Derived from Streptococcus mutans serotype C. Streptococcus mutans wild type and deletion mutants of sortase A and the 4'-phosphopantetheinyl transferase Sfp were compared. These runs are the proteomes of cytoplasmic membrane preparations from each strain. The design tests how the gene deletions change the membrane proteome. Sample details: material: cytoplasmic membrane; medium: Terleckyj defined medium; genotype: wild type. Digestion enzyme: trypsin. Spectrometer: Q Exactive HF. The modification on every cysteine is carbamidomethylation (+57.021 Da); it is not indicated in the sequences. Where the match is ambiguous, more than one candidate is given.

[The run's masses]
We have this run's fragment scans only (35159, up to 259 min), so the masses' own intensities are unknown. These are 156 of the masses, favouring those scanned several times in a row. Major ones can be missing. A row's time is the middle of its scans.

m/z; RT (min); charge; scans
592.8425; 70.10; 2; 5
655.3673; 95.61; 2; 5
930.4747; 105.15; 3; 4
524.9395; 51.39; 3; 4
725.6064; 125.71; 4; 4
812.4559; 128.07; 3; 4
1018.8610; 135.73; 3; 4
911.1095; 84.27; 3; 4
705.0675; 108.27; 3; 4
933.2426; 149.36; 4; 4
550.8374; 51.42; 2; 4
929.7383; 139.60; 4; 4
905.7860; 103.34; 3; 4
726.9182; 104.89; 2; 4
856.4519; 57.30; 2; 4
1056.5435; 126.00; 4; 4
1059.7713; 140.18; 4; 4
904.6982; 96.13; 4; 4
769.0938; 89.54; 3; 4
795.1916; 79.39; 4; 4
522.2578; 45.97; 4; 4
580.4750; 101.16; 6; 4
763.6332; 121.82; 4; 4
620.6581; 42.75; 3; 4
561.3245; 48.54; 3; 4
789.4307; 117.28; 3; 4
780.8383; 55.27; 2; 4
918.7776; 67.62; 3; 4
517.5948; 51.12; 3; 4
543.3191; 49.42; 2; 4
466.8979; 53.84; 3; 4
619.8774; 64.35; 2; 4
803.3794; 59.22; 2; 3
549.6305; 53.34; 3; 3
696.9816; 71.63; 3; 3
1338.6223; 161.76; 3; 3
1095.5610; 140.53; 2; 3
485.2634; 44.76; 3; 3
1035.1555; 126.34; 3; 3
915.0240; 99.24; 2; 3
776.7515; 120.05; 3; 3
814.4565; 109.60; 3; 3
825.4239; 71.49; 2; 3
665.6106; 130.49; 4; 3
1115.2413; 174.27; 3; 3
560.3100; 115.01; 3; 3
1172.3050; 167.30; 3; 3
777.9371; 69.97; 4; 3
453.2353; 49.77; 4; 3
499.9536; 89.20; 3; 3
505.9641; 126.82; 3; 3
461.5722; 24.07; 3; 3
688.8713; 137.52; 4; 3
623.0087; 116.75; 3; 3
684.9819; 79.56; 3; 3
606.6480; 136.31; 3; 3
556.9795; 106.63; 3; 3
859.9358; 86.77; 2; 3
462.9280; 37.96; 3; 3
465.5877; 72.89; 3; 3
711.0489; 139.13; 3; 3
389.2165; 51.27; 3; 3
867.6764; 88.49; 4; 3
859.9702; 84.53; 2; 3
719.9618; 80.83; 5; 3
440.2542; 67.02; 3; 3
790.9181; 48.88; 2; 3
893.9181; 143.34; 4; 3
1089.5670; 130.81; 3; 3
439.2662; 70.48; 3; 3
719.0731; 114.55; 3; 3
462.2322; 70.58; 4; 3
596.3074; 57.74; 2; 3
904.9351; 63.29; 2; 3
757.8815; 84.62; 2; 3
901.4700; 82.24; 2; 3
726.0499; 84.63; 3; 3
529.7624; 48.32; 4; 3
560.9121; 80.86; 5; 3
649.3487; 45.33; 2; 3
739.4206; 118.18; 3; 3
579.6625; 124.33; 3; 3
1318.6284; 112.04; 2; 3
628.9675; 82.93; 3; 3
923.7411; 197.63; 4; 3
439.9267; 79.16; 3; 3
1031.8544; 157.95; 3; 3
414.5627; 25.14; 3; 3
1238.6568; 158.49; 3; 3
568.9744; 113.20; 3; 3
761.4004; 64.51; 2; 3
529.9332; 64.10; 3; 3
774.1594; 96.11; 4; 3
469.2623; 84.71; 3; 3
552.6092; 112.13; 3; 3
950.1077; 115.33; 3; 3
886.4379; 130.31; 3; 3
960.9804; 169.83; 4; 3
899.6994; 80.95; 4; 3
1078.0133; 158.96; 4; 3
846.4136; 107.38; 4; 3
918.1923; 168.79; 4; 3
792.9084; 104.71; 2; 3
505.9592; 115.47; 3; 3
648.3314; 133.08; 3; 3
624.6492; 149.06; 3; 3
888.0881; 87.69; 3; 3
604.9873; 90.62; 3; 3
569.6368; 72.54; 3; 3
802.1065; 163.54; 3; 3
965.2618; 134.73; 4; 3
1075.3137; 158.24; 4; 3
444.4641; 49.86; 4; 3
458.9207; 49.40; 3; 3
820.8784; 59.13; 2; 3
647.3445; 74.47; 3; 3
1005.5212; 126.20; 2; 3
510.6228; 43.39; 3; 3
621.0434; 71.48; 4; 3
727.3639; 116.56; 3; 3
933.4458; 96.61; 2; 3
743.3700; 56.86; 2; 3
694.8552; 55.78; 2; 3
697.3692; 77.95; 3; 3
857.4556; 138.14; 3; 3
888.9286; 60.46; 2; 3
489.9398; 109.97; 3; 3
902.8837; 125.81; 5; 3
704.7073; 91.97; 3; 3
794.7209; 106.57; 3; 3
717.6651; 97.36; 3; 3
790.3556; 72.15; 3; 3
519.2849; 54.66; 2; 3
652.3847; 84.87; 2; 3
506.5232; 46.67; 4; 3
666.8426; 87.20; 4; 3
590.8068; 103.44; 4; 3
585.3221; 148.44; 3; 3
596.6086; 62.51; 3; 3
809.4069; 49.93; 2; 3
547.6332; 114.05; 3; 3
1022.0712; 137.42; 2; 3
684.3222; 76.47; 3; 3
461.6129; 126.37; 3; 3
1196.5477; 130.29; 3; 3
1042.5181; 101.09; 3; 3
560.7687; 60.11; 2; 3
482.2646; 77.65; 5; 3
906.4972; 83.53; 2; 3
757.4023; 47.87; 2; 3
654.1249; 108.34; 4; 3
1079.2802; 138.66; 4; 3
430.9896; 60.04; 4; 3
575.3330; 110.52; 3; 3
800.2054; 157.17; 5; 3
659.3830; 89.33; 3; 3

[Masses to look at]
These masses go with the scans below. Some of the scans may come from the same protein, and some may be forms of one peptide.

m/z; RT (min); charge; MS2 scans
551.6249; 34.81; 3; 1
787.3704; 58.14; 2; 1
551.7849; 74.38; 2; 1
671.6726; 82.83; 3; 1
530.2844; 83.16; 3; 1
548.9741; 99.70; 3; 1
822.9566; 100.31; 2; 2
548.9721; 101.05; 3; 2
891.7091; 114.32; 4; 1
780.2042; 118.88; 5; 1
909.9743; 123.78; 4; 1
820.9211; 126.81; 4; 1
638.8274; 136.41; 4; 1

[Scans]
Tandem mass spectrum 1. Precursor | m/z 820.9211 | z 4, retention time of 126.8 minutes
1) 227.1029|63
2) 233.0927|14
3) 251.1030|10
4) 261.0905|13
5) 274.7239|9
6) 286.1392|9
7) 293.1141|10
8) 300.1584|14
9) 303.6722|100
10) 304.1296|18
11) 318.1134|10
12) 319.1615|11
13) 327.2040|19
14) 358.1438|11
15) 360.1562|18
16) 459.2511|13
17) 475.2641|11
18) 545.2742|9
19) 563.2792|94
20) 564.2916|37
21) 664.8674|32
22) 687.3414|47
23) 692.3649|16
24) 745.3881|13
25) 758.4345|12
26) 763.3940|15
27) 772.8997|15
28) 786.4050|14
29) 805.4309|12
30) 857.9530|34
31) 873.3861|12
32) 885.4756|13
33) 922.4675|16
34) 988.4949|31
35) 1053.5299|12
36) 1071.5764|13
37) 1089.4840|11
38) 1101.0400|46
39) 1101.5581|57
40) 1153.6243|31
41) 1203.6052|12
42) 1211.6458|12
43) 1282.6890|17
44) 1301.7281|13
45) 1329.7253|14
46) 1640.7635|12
Suggested sequence: YSAILGSAIGFPEMEGLTDTRPLANLPFDGK
Chance of being right: 90%
Interpreted peaks: 233.0927: b2-18, 251.1030: b2, 304.1296: b3-18, 319.1615: y3, 358.1438: internal PEM, 360.1562: internal PFD, 545.2742: y5-18, 563.2792: y5, 664.8674: y12^2+, 692.3649: b7, 745.3881: b8-18, 763.3940: b8, 772.8997: y14^2+, 857.9530: y16^2+, 922.4675: y17^2+, 1071.5764: y10, 1101.0400: y20^2+

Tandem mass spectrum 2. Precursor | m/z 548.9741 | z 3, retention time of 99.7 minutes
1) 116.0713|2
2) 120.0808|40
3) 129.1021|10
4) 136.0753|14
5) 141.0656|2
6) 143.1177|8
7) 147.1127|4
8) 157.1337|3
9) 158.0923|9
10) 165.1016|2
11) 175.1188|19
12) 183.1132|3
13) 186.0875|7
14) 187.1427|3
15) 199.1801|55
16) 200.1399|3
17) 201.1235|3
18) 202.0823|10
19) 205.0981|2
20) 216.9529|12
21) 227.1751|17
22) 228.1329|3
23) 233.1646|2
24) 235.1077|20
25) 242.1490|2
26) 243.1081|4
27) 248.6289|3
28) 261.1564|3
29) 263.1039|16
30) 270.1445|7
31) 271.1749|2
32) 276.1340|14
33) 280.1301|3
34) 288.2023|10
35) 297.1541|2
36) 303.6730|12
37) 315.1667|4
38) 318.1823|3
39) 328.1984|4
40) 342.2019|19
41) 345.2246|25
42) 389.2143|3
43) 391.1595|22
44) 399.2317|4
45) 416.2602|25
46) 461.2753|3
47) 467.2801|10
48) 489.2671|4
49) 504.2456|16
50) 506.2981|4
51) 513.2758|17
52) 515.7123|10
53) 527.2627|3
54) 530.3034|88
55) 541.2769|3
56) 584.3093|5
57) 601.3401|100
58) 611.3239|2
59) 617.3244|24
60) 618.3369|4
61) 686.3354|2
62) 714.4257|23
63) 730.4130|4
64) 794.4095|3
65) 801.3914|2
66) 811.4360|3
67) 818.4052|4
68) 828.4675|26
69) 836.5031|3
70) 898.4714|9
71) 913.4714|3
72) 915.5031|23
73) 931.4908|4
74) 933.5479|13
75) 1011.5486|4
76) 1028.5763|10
Suggested sequence: LIDFQLSNLANAGIR
Chance of being right: 99%
Interpreted peaks: 120.0808: imm(F), 158.0923: y1-17, 175.1188: y1, 183.1132: internal LS-18, 186.0875: internal AN, 199.1801: a2, 200.1399: internal NL-28, 201.1235: internal LS, 202.0823: internal SN, 227.1751: b2, 228.1329: internal NL, 235.1077: internal DF-28, 242.1490: internal QL, 243.1081: internal NAG, 263.1039: internal DF, 271.1749: y2-17, 276.1340: internal FQ, 288.2023: y2, 297.1541: internal LSN-18, 315.1667: internal LSN, 328.1984: y3-17, 342.2019: b3, 345.2246: y3, 391.1595: internal DFQ, 399.2317: y4-17, 416.2602: y4, 461.2753: a4, 489.2671: b4, 504.2456: internal IDFQ, 513.2758: y5-17, 530.3034: y5, 584.3093: y6-17, 601.3401: y6, 617.3244: b5, 714.4257: y7, 730.4130: b6, 811.4360: y8-17, 828.4675: y8, 898.4714: y9-17, 913.4714: b8-18, 915.5031: y9, 931.4908: b8, 1011.5486: y10-17, 1028.5763: y10

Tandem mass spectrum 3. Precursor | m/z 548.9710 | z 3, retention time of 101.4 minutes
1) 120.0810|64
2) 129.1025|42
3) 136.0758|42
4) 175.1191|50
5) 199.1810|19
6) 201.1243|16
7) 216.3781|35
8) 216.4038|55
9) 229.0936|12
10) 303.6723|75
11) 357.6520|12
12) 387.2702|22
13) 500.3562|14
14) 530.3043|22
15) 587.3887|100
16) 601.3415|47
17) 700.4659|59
Suggested sequence: NNVSSGGTDIISLLVR
Chance of being right: 90%
Interpreted peaks: 175.1191: y1, 229.0936: b2, 387.2702: y3, 500.3562: y4, 587.3887: y5, 700.4659: y6

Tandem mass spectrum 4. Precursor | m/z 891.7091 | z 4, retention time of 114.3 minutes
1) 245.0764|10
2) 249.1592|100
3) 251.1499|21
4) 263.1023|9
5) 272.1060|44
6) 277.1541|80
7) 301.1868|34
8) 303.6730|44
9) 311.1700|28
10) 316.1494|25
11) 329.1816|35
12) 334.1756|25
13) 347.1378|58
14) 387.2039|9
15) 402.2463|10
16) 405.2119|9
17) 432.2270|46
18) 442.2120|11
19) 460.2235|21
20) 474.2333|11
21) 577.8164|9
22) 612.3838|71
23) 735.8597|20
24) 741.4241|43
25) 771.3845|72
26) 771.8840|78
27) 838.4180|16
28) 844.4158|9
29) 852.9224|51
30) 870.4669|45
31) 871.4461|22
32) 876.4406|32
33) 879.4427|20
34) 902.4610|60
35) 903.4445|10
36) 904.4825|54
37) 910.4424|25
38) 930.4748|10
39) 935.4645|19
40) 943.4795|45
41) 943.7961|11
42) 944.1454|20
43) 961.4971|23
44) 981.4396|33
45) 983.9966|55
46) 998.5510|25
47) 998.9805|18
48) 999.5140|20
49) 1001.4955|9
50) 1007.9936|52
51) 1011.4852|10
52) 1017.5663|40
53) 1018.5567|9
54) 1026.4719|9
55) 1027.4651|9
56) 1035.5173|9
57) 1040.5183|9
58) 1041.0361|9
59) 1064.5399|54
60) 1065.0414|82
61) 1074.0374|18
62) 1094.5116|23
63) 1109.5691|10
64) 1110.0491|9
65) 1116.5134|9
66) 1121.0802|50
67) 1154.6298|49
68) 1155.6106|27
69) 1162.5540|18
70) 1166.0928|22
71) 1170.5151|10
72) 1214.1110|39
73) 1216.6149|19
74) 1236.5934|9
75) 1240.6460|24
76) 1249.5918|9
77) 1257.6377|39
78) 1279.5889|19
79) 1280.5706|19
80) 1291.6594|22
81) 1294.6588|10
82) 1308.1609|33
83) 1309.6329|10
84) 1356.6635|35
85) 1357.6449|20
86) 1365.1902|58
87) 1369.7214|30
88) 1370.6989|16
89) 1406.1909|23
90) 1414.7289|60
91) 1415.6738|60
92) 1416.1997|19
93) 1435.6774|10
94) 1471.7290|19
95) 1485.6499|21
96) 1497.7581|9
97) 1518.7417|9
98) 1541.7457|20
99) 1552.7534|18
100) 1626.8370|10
Suggested sequence: MSAGIYIVNTSWLIEQMEKENQKEEPINLR
Chance of being right: 90%
Interpreted peaks: 272.1060: b3-18, 329.1816: internal SAGI, 334.1756: internal GIY, 347.1378: b4, 387.2039: internal SWL, 402.2463: y3, 405.2119: internal AGIY, 432.2270: a5, 442.2120: b5-18, 460.2235: b5, 612.3838: y5, 741.4241: y6, 870.4669: y7, 879.4427: y14^2+, 910.4424: y22^3+, 943.4795: y15^2+, 998.5510: y8, 998.9805: y16-18^2+, 1007.9936: y16^2+, 1035.5173: y25^3+, 1064.5399: y17^2+, 1065.0414: y17^2+ 13C, 1121.0802: y18^2+, 1162.5540: b20^2+, 1214.1110: y19^2+, 1240.6460: y10, 1257.6377: y20^2+, 1308.1609: y21^2+, 1356.6635: y22-17^2+, 1365.1902: y22^2+, 1369.7214: y11, 1406.1909: y23-17^2+, 1414.7289: y23^2+, 1626.8370: y13

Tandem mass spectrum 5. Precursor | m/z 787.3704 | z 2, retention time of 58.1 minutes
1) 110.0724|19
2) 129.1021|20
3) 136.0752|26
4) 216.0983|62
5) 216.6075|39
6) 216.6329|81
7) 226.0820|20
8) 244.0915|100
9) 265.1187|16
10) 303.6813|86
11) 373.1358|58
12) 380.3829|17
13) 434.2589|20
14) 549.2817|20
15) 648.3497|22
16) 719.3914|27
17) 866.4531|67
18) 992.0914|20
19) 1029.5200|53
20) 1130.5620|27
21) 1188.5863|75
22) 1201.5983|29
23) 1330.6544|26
Suggested sequence: NEEATYFAVDSTVK
Chance of being right: 99%
Interpreted peaks: 129.1021: y1-18, 136.0752: imm(Y), 216.0983: a2, 226.0820: b2-18, 244.0915: b2, 265.1187: internal TY, 373.1358: b3, 434.2589: y4, 549.2817: y5, 648.3497: y6, 719.3914: y7, 866.4531: y8, 1029.5200: y9, 1130.5620: y10, 1201.5983: y11, 1330.6544: y12

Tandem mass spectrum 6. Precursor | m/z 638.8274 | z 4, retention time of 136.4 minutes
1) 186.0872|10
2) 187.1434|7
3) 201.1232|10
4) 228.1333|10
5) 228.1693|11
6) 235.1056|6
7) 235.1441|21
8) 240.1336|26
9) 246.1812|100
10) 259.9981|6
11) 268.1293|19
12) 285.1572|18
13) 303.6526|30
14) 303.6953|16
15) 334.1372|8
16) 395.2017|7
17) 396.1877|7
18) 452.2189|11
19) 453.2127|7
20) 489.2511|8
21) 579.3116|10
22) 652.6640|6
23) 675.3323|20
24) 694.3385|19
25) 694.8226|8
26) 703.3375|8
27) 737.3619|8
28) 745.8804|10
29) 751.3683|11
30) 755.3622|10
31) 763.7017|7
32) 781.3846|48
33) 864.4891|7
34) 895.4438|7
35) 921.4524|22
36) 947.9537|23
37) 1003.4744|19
Suggested sequence: no reliable match

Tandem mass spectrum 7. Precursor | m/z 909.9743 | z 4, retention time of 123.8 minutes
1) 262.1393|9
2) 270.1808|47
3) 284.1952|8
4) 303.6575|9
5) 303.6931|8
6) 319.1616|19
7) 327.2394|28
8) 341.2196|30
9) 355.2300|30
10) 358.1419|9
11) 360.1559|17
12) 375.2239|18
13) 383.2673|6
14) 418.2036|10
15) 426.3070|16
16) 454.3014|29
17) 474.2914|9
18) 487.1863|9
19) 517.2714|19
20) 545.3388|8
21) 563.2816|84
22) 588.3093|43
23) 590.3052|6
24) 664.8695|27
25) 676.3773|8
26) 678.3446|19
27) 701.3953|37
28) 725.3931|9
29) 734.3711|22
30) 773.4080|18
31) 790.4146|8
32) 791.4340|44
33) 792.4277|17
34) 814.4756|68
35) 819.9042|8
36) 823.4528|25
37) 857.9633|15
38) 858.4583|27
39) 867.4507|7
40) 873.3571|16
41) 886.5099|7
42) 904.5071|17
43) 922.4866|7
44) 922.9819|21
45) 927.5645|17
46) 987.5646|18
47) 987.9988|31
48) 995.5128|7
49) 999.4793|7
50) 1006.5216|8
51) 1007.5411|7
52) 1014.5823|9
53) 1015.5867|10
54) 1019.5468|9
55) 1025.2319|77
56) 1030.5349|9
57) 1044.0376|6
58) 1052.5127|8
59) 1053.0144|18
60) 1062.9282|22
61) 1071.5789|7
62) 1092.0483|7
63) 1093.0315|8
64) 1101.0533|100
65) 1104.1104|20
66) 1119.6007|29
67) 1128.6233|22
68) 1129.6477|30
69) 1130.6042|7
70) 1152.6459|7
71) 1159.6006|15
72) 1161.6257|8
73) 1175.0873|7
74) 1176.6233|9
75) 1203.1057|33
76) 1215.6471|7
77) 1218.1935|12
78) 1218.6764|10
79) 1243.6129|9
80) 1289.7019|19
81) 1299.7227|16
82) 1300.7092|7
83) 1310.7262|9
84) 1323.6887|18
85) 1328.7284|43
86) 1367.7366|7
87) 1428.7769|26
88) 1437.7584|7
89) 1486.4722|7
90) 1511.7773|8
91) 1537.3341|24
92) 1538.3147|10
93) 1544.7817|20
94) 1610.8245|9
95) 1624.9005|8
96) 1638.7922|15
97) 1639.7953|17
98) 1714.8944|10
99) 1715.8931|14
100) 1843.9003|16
Against scan 1, this peptide measures about 356.21 Da heavier. The peaks in common include scan 1's y3, y5, y10, y12^2+, y16^2+, y17^2+ and y20^2+. Shifted by that mass: scan 1's b8 to 1119.6007 (b11 here).
Suggested sequence: IDKYSAILGSAIGFPEMEGLTDTRPLANLPFDGK
Chance of being right: 99%
Interpreted peaks: 284.1952: internal ILG, 319.1616: y3, 358.1419: internal PEM, 360.1559: internal PFD, 487.1863: internal PEME, 563.2816: y5, 664.8695: y12^2+, 676.3773: y6, 678.3446: b6, 734.3711: y20^3+, 773.4080: b7-18, 790.4146: y7, 791.4340: b7, 857.9633: y16^2+, 858.4583: y16^2+ 13C, 886.5099: b8-18, 904.5071: b8, 922.4866: y17^2+, 987.9988: y18^2+, 1052.5127: y19^2+, 1053.0144: y19^2+ 13C, 1071.5789: y10, 1092.0483: y20-18^2+, 1101.0533: y20^2+, 1119.6007: b11, 1203.1057: y22^2+, 1215.6471: b12-17, 1289.7019: b13, 1310.7262: y12-18, 1328.7284: y12, 1544.7817: y14, 1714.8944: y16, 1715.8931: y16 13C
Likely co-fragmented peptide: SGDDNNGDNDNFYGINSILLAVNER, charge 3, m/z 909.41; its peaks: 418.2036: y3, 517.2714: y4, 588.3093: y5, 701.3953: y6, 814.4756: y7, 927.5645: y8

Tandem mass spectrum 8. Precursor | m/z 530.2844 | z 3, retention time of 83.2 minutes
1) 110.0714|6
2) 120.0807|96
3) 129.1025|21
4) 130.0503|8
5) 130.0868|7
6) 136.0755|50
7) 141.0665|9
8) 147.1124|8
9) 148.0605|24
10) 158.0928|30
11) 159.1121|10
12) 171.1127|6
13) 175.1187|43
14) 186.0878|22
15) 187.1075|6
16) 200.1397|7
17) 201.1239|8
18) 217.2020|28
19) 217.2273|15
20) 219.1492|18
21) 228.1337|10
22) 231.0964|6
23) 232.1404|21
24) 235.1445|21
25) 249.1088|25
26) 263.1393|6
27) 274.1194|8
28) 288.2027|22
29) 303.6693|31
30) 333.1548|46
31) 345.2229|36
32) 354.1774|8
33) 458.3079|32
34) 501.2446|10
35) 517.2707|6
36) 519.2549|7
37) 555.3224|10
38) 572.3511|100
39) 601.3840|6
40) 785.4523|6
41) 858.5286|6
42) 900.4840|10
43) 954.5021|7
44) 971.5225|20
Suggested sequence: NAFVSVADNVNIIGR
Chance of being right: 99%
Interpreted peaks: 120.0807: imm(F), 158.0928: a2, 159.1121: internal VS-28, 171.1127: internal VA, 175.1187: y1, 186.0878: b2, 187.1075: internal VS, 200.1397: internal NI-28, 228.1337: internal NI, 232.1404: y2, 333.1548: b3, 345.2229: y3, 458.3079: y4, 501.2446: b5-18, 519.2549: b5, 555.3224: y5-17, 572.3511: y5, 785.4523: y7, 900.4840: y8, 954.5021: y9-17, 971.5225: y9

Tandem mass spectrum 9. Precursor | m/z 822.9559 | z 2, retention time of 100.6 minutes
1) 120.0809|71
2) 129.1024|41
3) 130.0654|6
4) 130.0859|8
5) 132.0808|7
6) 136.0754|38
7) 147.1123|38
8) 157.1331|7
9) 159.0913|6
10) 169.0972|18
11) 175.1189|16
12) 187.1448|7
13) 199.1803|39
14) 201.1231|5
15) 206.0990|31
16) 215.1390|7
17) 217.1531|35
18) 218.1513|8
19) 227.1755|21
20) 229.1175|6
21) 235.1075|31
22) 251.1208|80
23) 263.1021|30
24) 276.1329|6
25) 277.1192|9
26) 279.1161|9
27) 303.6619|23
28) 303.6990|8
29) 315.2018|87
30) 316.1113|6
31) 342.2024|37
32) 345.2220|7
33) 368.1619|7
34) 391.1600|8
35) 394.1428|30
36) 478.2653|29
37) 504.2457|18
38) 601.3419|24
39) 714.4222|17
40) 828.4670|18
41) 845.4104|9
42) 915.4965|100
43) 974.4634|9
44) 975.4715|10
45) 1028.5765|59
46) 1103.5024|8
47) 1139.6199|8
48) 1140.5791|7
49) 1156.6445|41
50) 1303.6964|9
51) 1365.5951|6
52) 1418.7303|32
Same neutral mass as scan 2, in a different charge state. Shared peaks include that scan's b3, y1, y3, y6, y7, y8, y9 and y10.
Suggested sequence: LIDFQLSNLANAGIR
Chance of being right: 99%
Interpreted peaks: 120.0809: imm(F), 175.1189: y1, 199.1803: a2, 201.1231: internal LS, 227.1755: b2, 229.1175: internal ID, 235.1075: internal DF-28, 263.1021: internal DF, 276.1329: internal FQ, 342.2024: b3, 345.2220: y3, 391.1600: internal DFQ, 504.2457: internal IDFQ, 601.3419: y6, 714.4222: y7, 828.4670: y8, 915.4965: y9, 1028.5765: y10, 1139.6199: y11-17, 1156.6445: y11, 1303.6964: y12, 1418.7303: y13

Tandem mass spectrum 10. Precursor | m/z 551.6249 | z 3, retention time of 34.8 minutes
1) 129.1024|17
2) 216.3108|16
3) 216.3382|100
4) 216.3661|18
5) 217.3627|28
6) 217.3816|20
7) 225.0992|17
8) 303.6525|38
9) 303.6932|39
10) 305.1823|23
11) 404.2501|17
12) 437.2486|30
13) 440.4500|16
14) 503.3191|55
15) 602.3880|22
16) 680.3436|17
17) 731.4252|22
Suggested sequence: HSVLQDNQEVVVSAK
Chance of being right: 99%
Interpreted peaks: 129.1024: y1-18, 225.0992: b2, 305.1823: y3, 404.2501: y4, 437.2486: b4, 503.3191: y5, 602.3880: y6, 680.3436: b6, 731.4252: y7

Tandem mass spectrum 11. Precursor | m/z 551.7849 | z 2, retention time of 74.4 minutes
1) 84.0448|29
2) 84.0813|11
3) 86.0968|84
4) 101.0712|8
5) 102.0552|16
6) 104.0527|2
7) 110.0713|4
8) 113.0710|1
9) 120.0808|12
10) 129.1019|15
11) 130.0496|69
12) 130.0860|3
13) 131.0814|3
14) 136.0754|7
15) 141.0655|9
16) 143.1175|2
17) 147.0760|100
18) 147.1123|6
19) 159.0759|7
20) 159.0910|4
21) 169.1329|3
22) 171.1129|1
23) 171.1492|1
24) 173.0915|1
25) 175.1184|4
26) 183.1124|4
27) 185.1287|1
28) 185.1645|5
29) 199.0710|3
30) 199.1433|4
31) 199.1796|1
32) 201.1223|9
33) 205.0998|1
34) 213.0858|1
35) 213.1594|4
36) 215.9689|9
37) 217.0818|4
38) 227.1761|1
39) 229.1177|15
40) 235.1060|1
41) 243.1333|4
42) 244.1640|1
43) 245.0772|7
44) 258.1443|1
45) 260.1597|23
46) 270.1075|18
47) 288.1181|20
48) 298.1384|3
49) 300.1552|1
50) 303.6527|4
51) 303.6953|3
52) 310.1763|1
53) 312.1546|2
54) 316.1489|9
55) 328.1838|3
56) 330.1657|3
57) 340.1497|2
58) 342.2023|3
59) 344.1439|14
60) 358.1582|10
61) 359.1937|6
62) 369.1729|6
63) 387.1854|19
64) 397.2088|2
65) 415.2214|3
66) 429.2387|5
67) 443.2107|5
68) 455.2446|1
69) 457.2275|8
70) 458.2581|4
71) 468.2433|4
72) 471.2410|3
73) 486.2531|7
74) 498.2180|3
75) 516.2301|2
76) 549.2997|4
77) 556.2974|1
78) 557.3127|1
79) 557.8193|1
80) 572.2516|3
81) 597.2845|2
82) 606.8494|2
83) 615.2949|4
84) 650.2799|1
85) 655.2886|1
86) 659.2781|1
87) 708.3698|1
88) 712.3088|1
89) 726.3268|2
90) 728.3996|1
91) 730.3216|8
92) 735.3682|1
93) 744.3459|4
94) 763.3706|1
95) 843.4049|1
Suggested sequence: ASEVVEDIIQ
Chance of being right: 99%
Interpreted peaks: 84.0448: imm(E-18), 86.0968: imm(L/I), 101.0712: imm(Q), 102.0552: imm(E), 130.0496: y1-17, 131.0814: a2, 141.0655: b2-18, 147.0760: y1, 159.0759: b2, 171.1492: internal VV-28, 199.0710: internal SE-18, 199.1433: internal VV, 199.1796: internal II-28, 201.1223: internal EV-28, 217.0818: internal SE, 227.1761: internal II, 229.1177: internal EV, 243.1333: y2-17, 245.0772: internal ED, 260.1597: y2, 270.1075: b3-18, 288.1181: b3, 298.1384: internal SEV-18, 310.1763: internal EVV-18, 316.1489: internal SEV, 328.1838: internal EVV, 340.1497: internal EDI-18, 342.2023: internal DII, 344.1439: internal VED, 358.1582: internal EDI, 359.1937: a4, 369.1729: b4-18, 387.1854: b4, 443.2107: internal VVED, 457.2275: internal EVVE, 458.2581: a5, 468.2433: b5-18, 471.2410: y4-17, 486.2531: b5, 597.2845: b6-18, 615.2949: b6, 712.3088: b7-18, 730.3216: b7, 843.4049: b8

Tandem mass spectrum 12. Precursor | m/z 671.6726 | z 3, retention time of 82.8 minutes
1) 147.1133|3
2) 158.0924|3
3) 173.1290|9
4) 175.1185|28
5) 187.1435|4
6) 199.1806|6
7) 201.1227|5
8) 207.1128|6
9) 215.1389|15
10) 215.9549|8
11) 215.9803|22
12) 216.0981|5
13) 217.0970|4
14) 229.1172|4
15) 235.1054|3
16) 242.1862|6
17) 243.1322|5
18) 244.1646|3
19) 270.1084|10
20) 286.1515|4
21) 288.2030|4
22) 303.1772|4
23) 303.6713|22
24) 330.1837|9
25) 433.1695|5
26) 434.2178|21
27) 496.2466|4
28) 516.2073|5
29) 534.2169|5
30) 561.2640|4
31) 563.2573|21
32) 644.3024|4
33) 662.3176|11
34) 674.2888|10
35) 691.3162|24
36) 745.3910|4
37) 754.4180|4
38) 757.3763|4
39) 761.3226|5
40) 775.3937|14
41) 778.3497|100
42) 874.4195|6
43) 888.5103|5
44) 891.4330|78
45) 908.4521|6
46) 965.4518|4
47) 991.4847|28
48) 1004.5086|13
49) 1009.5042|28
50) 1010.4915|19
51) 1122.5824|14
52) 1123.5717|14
Suggested sequence: FSLKPGDYTIISQEMQR
Chance of being right: 99%
Interpreted peaks: 158.0924: y1-17, 173.1290: internal SL-28, 175.1185: y1, 187.1435: internal TI-28, 201.1227: internal SL, 207.1128: a2, 215.1389: internal TI, 216.0981: internal SQ, 217.0970: b2-18, 235.1054: b2, 242.1862: internal LK, 270.1084: internal PGD, 286.1515: y2-17, 303.1772: y2, 330.1837: b3-18, 433.1695: internal PGDY, 434.2178: y3, 496.2466: b9-18^2+, 534.2169: internal PGDYT, 563.2573: y4, 674.2888: y5-17, 691.3162: y5, 745.3910: b7, 761.3226: y6-17, 778.3497: y6, 874.4195: y7-17, 891.4330: y7, 908.4521: b8, 991.4847: b9-18, 1004.5086: y8, 1009.5042: b9, 1122.5824: b10

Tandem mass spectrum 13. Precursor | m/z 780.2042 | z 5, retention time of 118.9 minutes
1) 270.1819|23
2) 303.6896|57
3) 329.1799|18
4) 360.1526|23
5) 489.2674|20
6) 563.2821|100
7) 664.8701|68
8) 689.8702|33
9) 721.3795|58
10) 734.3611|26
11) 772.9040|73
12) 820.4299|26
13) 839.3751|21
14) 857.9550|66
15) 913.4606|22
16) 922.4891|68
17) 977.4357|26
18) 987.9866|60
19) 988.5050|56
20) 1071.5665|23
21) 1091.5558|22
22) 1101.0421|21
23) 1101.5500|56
Suggested sequence: MKIDKYSAILGSAIGFPEMEGLTDTRPLANLPFDGK at M+1
Chance of being right: 90%
Interpreted peaks: 329.1799: internal LGSA, 360.1526: internal PFD, 563.2821: y5, 664.8701: y12^2+, 689.8702: b13^2+, 734.3611: y20^3+, 772.9040: y14^2+, 820.4299: y15-18^2+, 857.9550: y16^2+, 913.4606: y17-18^2+, 922.4891: y17^2+, 987.9866: y18^2+, 1071.5665: y10, 1091.5558: b20^2+, 1101.0421: y20^2+, 1101.5500: y20^2+ 13C

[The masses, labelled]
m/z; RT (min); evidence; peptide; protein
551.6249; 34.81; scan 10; HSVLQDNQEVVVSAK; murB
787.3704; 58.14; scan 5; NEEATYFAVDSTVK; glgD
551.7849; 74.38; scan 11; ASEVVEDIIQ; glgD
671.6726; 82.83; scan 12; FSLKPGDYTIISQEMQR; murB
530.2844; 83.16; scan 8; NAFVSVADNVNIIGR; DUF2179 domain-containing protein (Q8DRW0)
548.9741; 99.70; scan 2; LIDFQLSNLANAGIR; glgD
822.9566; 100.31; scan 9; LIDFQLSNLANAGIR; glgD
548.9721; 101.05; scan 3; NNVSSGGTDIISLLVR; DUF2179 domain-containing protein (Q8DRW0)
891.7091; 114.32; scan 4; MSAGIYIVNTSWLIEQMEKENQKEEPINLR; glgD
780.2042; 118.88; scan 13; MKIDKYSAILGSAIGFPEMEGLTDTRPLANLPFDGK at M+1; glgD
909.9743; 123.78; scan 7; IDKYSAILGSAIGFPEMEGLTDTRPLANLPFDGK; glgD
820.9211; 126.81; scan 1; YSAILGSAIGFPEMEGLTDTRPLANLPFDGK; glgD
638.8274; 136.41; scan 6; unlabelled; -

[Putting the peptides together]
- Scans 1, 2, 4, 5, 7, 9, 11 and 13: 7 peptides of Glycogen biosynthesis protein GlgD (glgD, Q8DT54). These scans cover residues 1-36, 39-53, 189-218, 277-290 and 368-377 of its 377 residues.
- Scans 3 and 8: 2 peptides of DUF2179 domain-containing protein (SMU_2100c, Q8DRW0). These scans cover residues 159-174 and 293-307 of its 312 residues.
- Scans 10 and 12: 2 peptides of UDP-N-acetylenolpyruvoylglucosamine reductase (murB, Q8DUF8). These scans cover residues 173-204 of its 306 residues.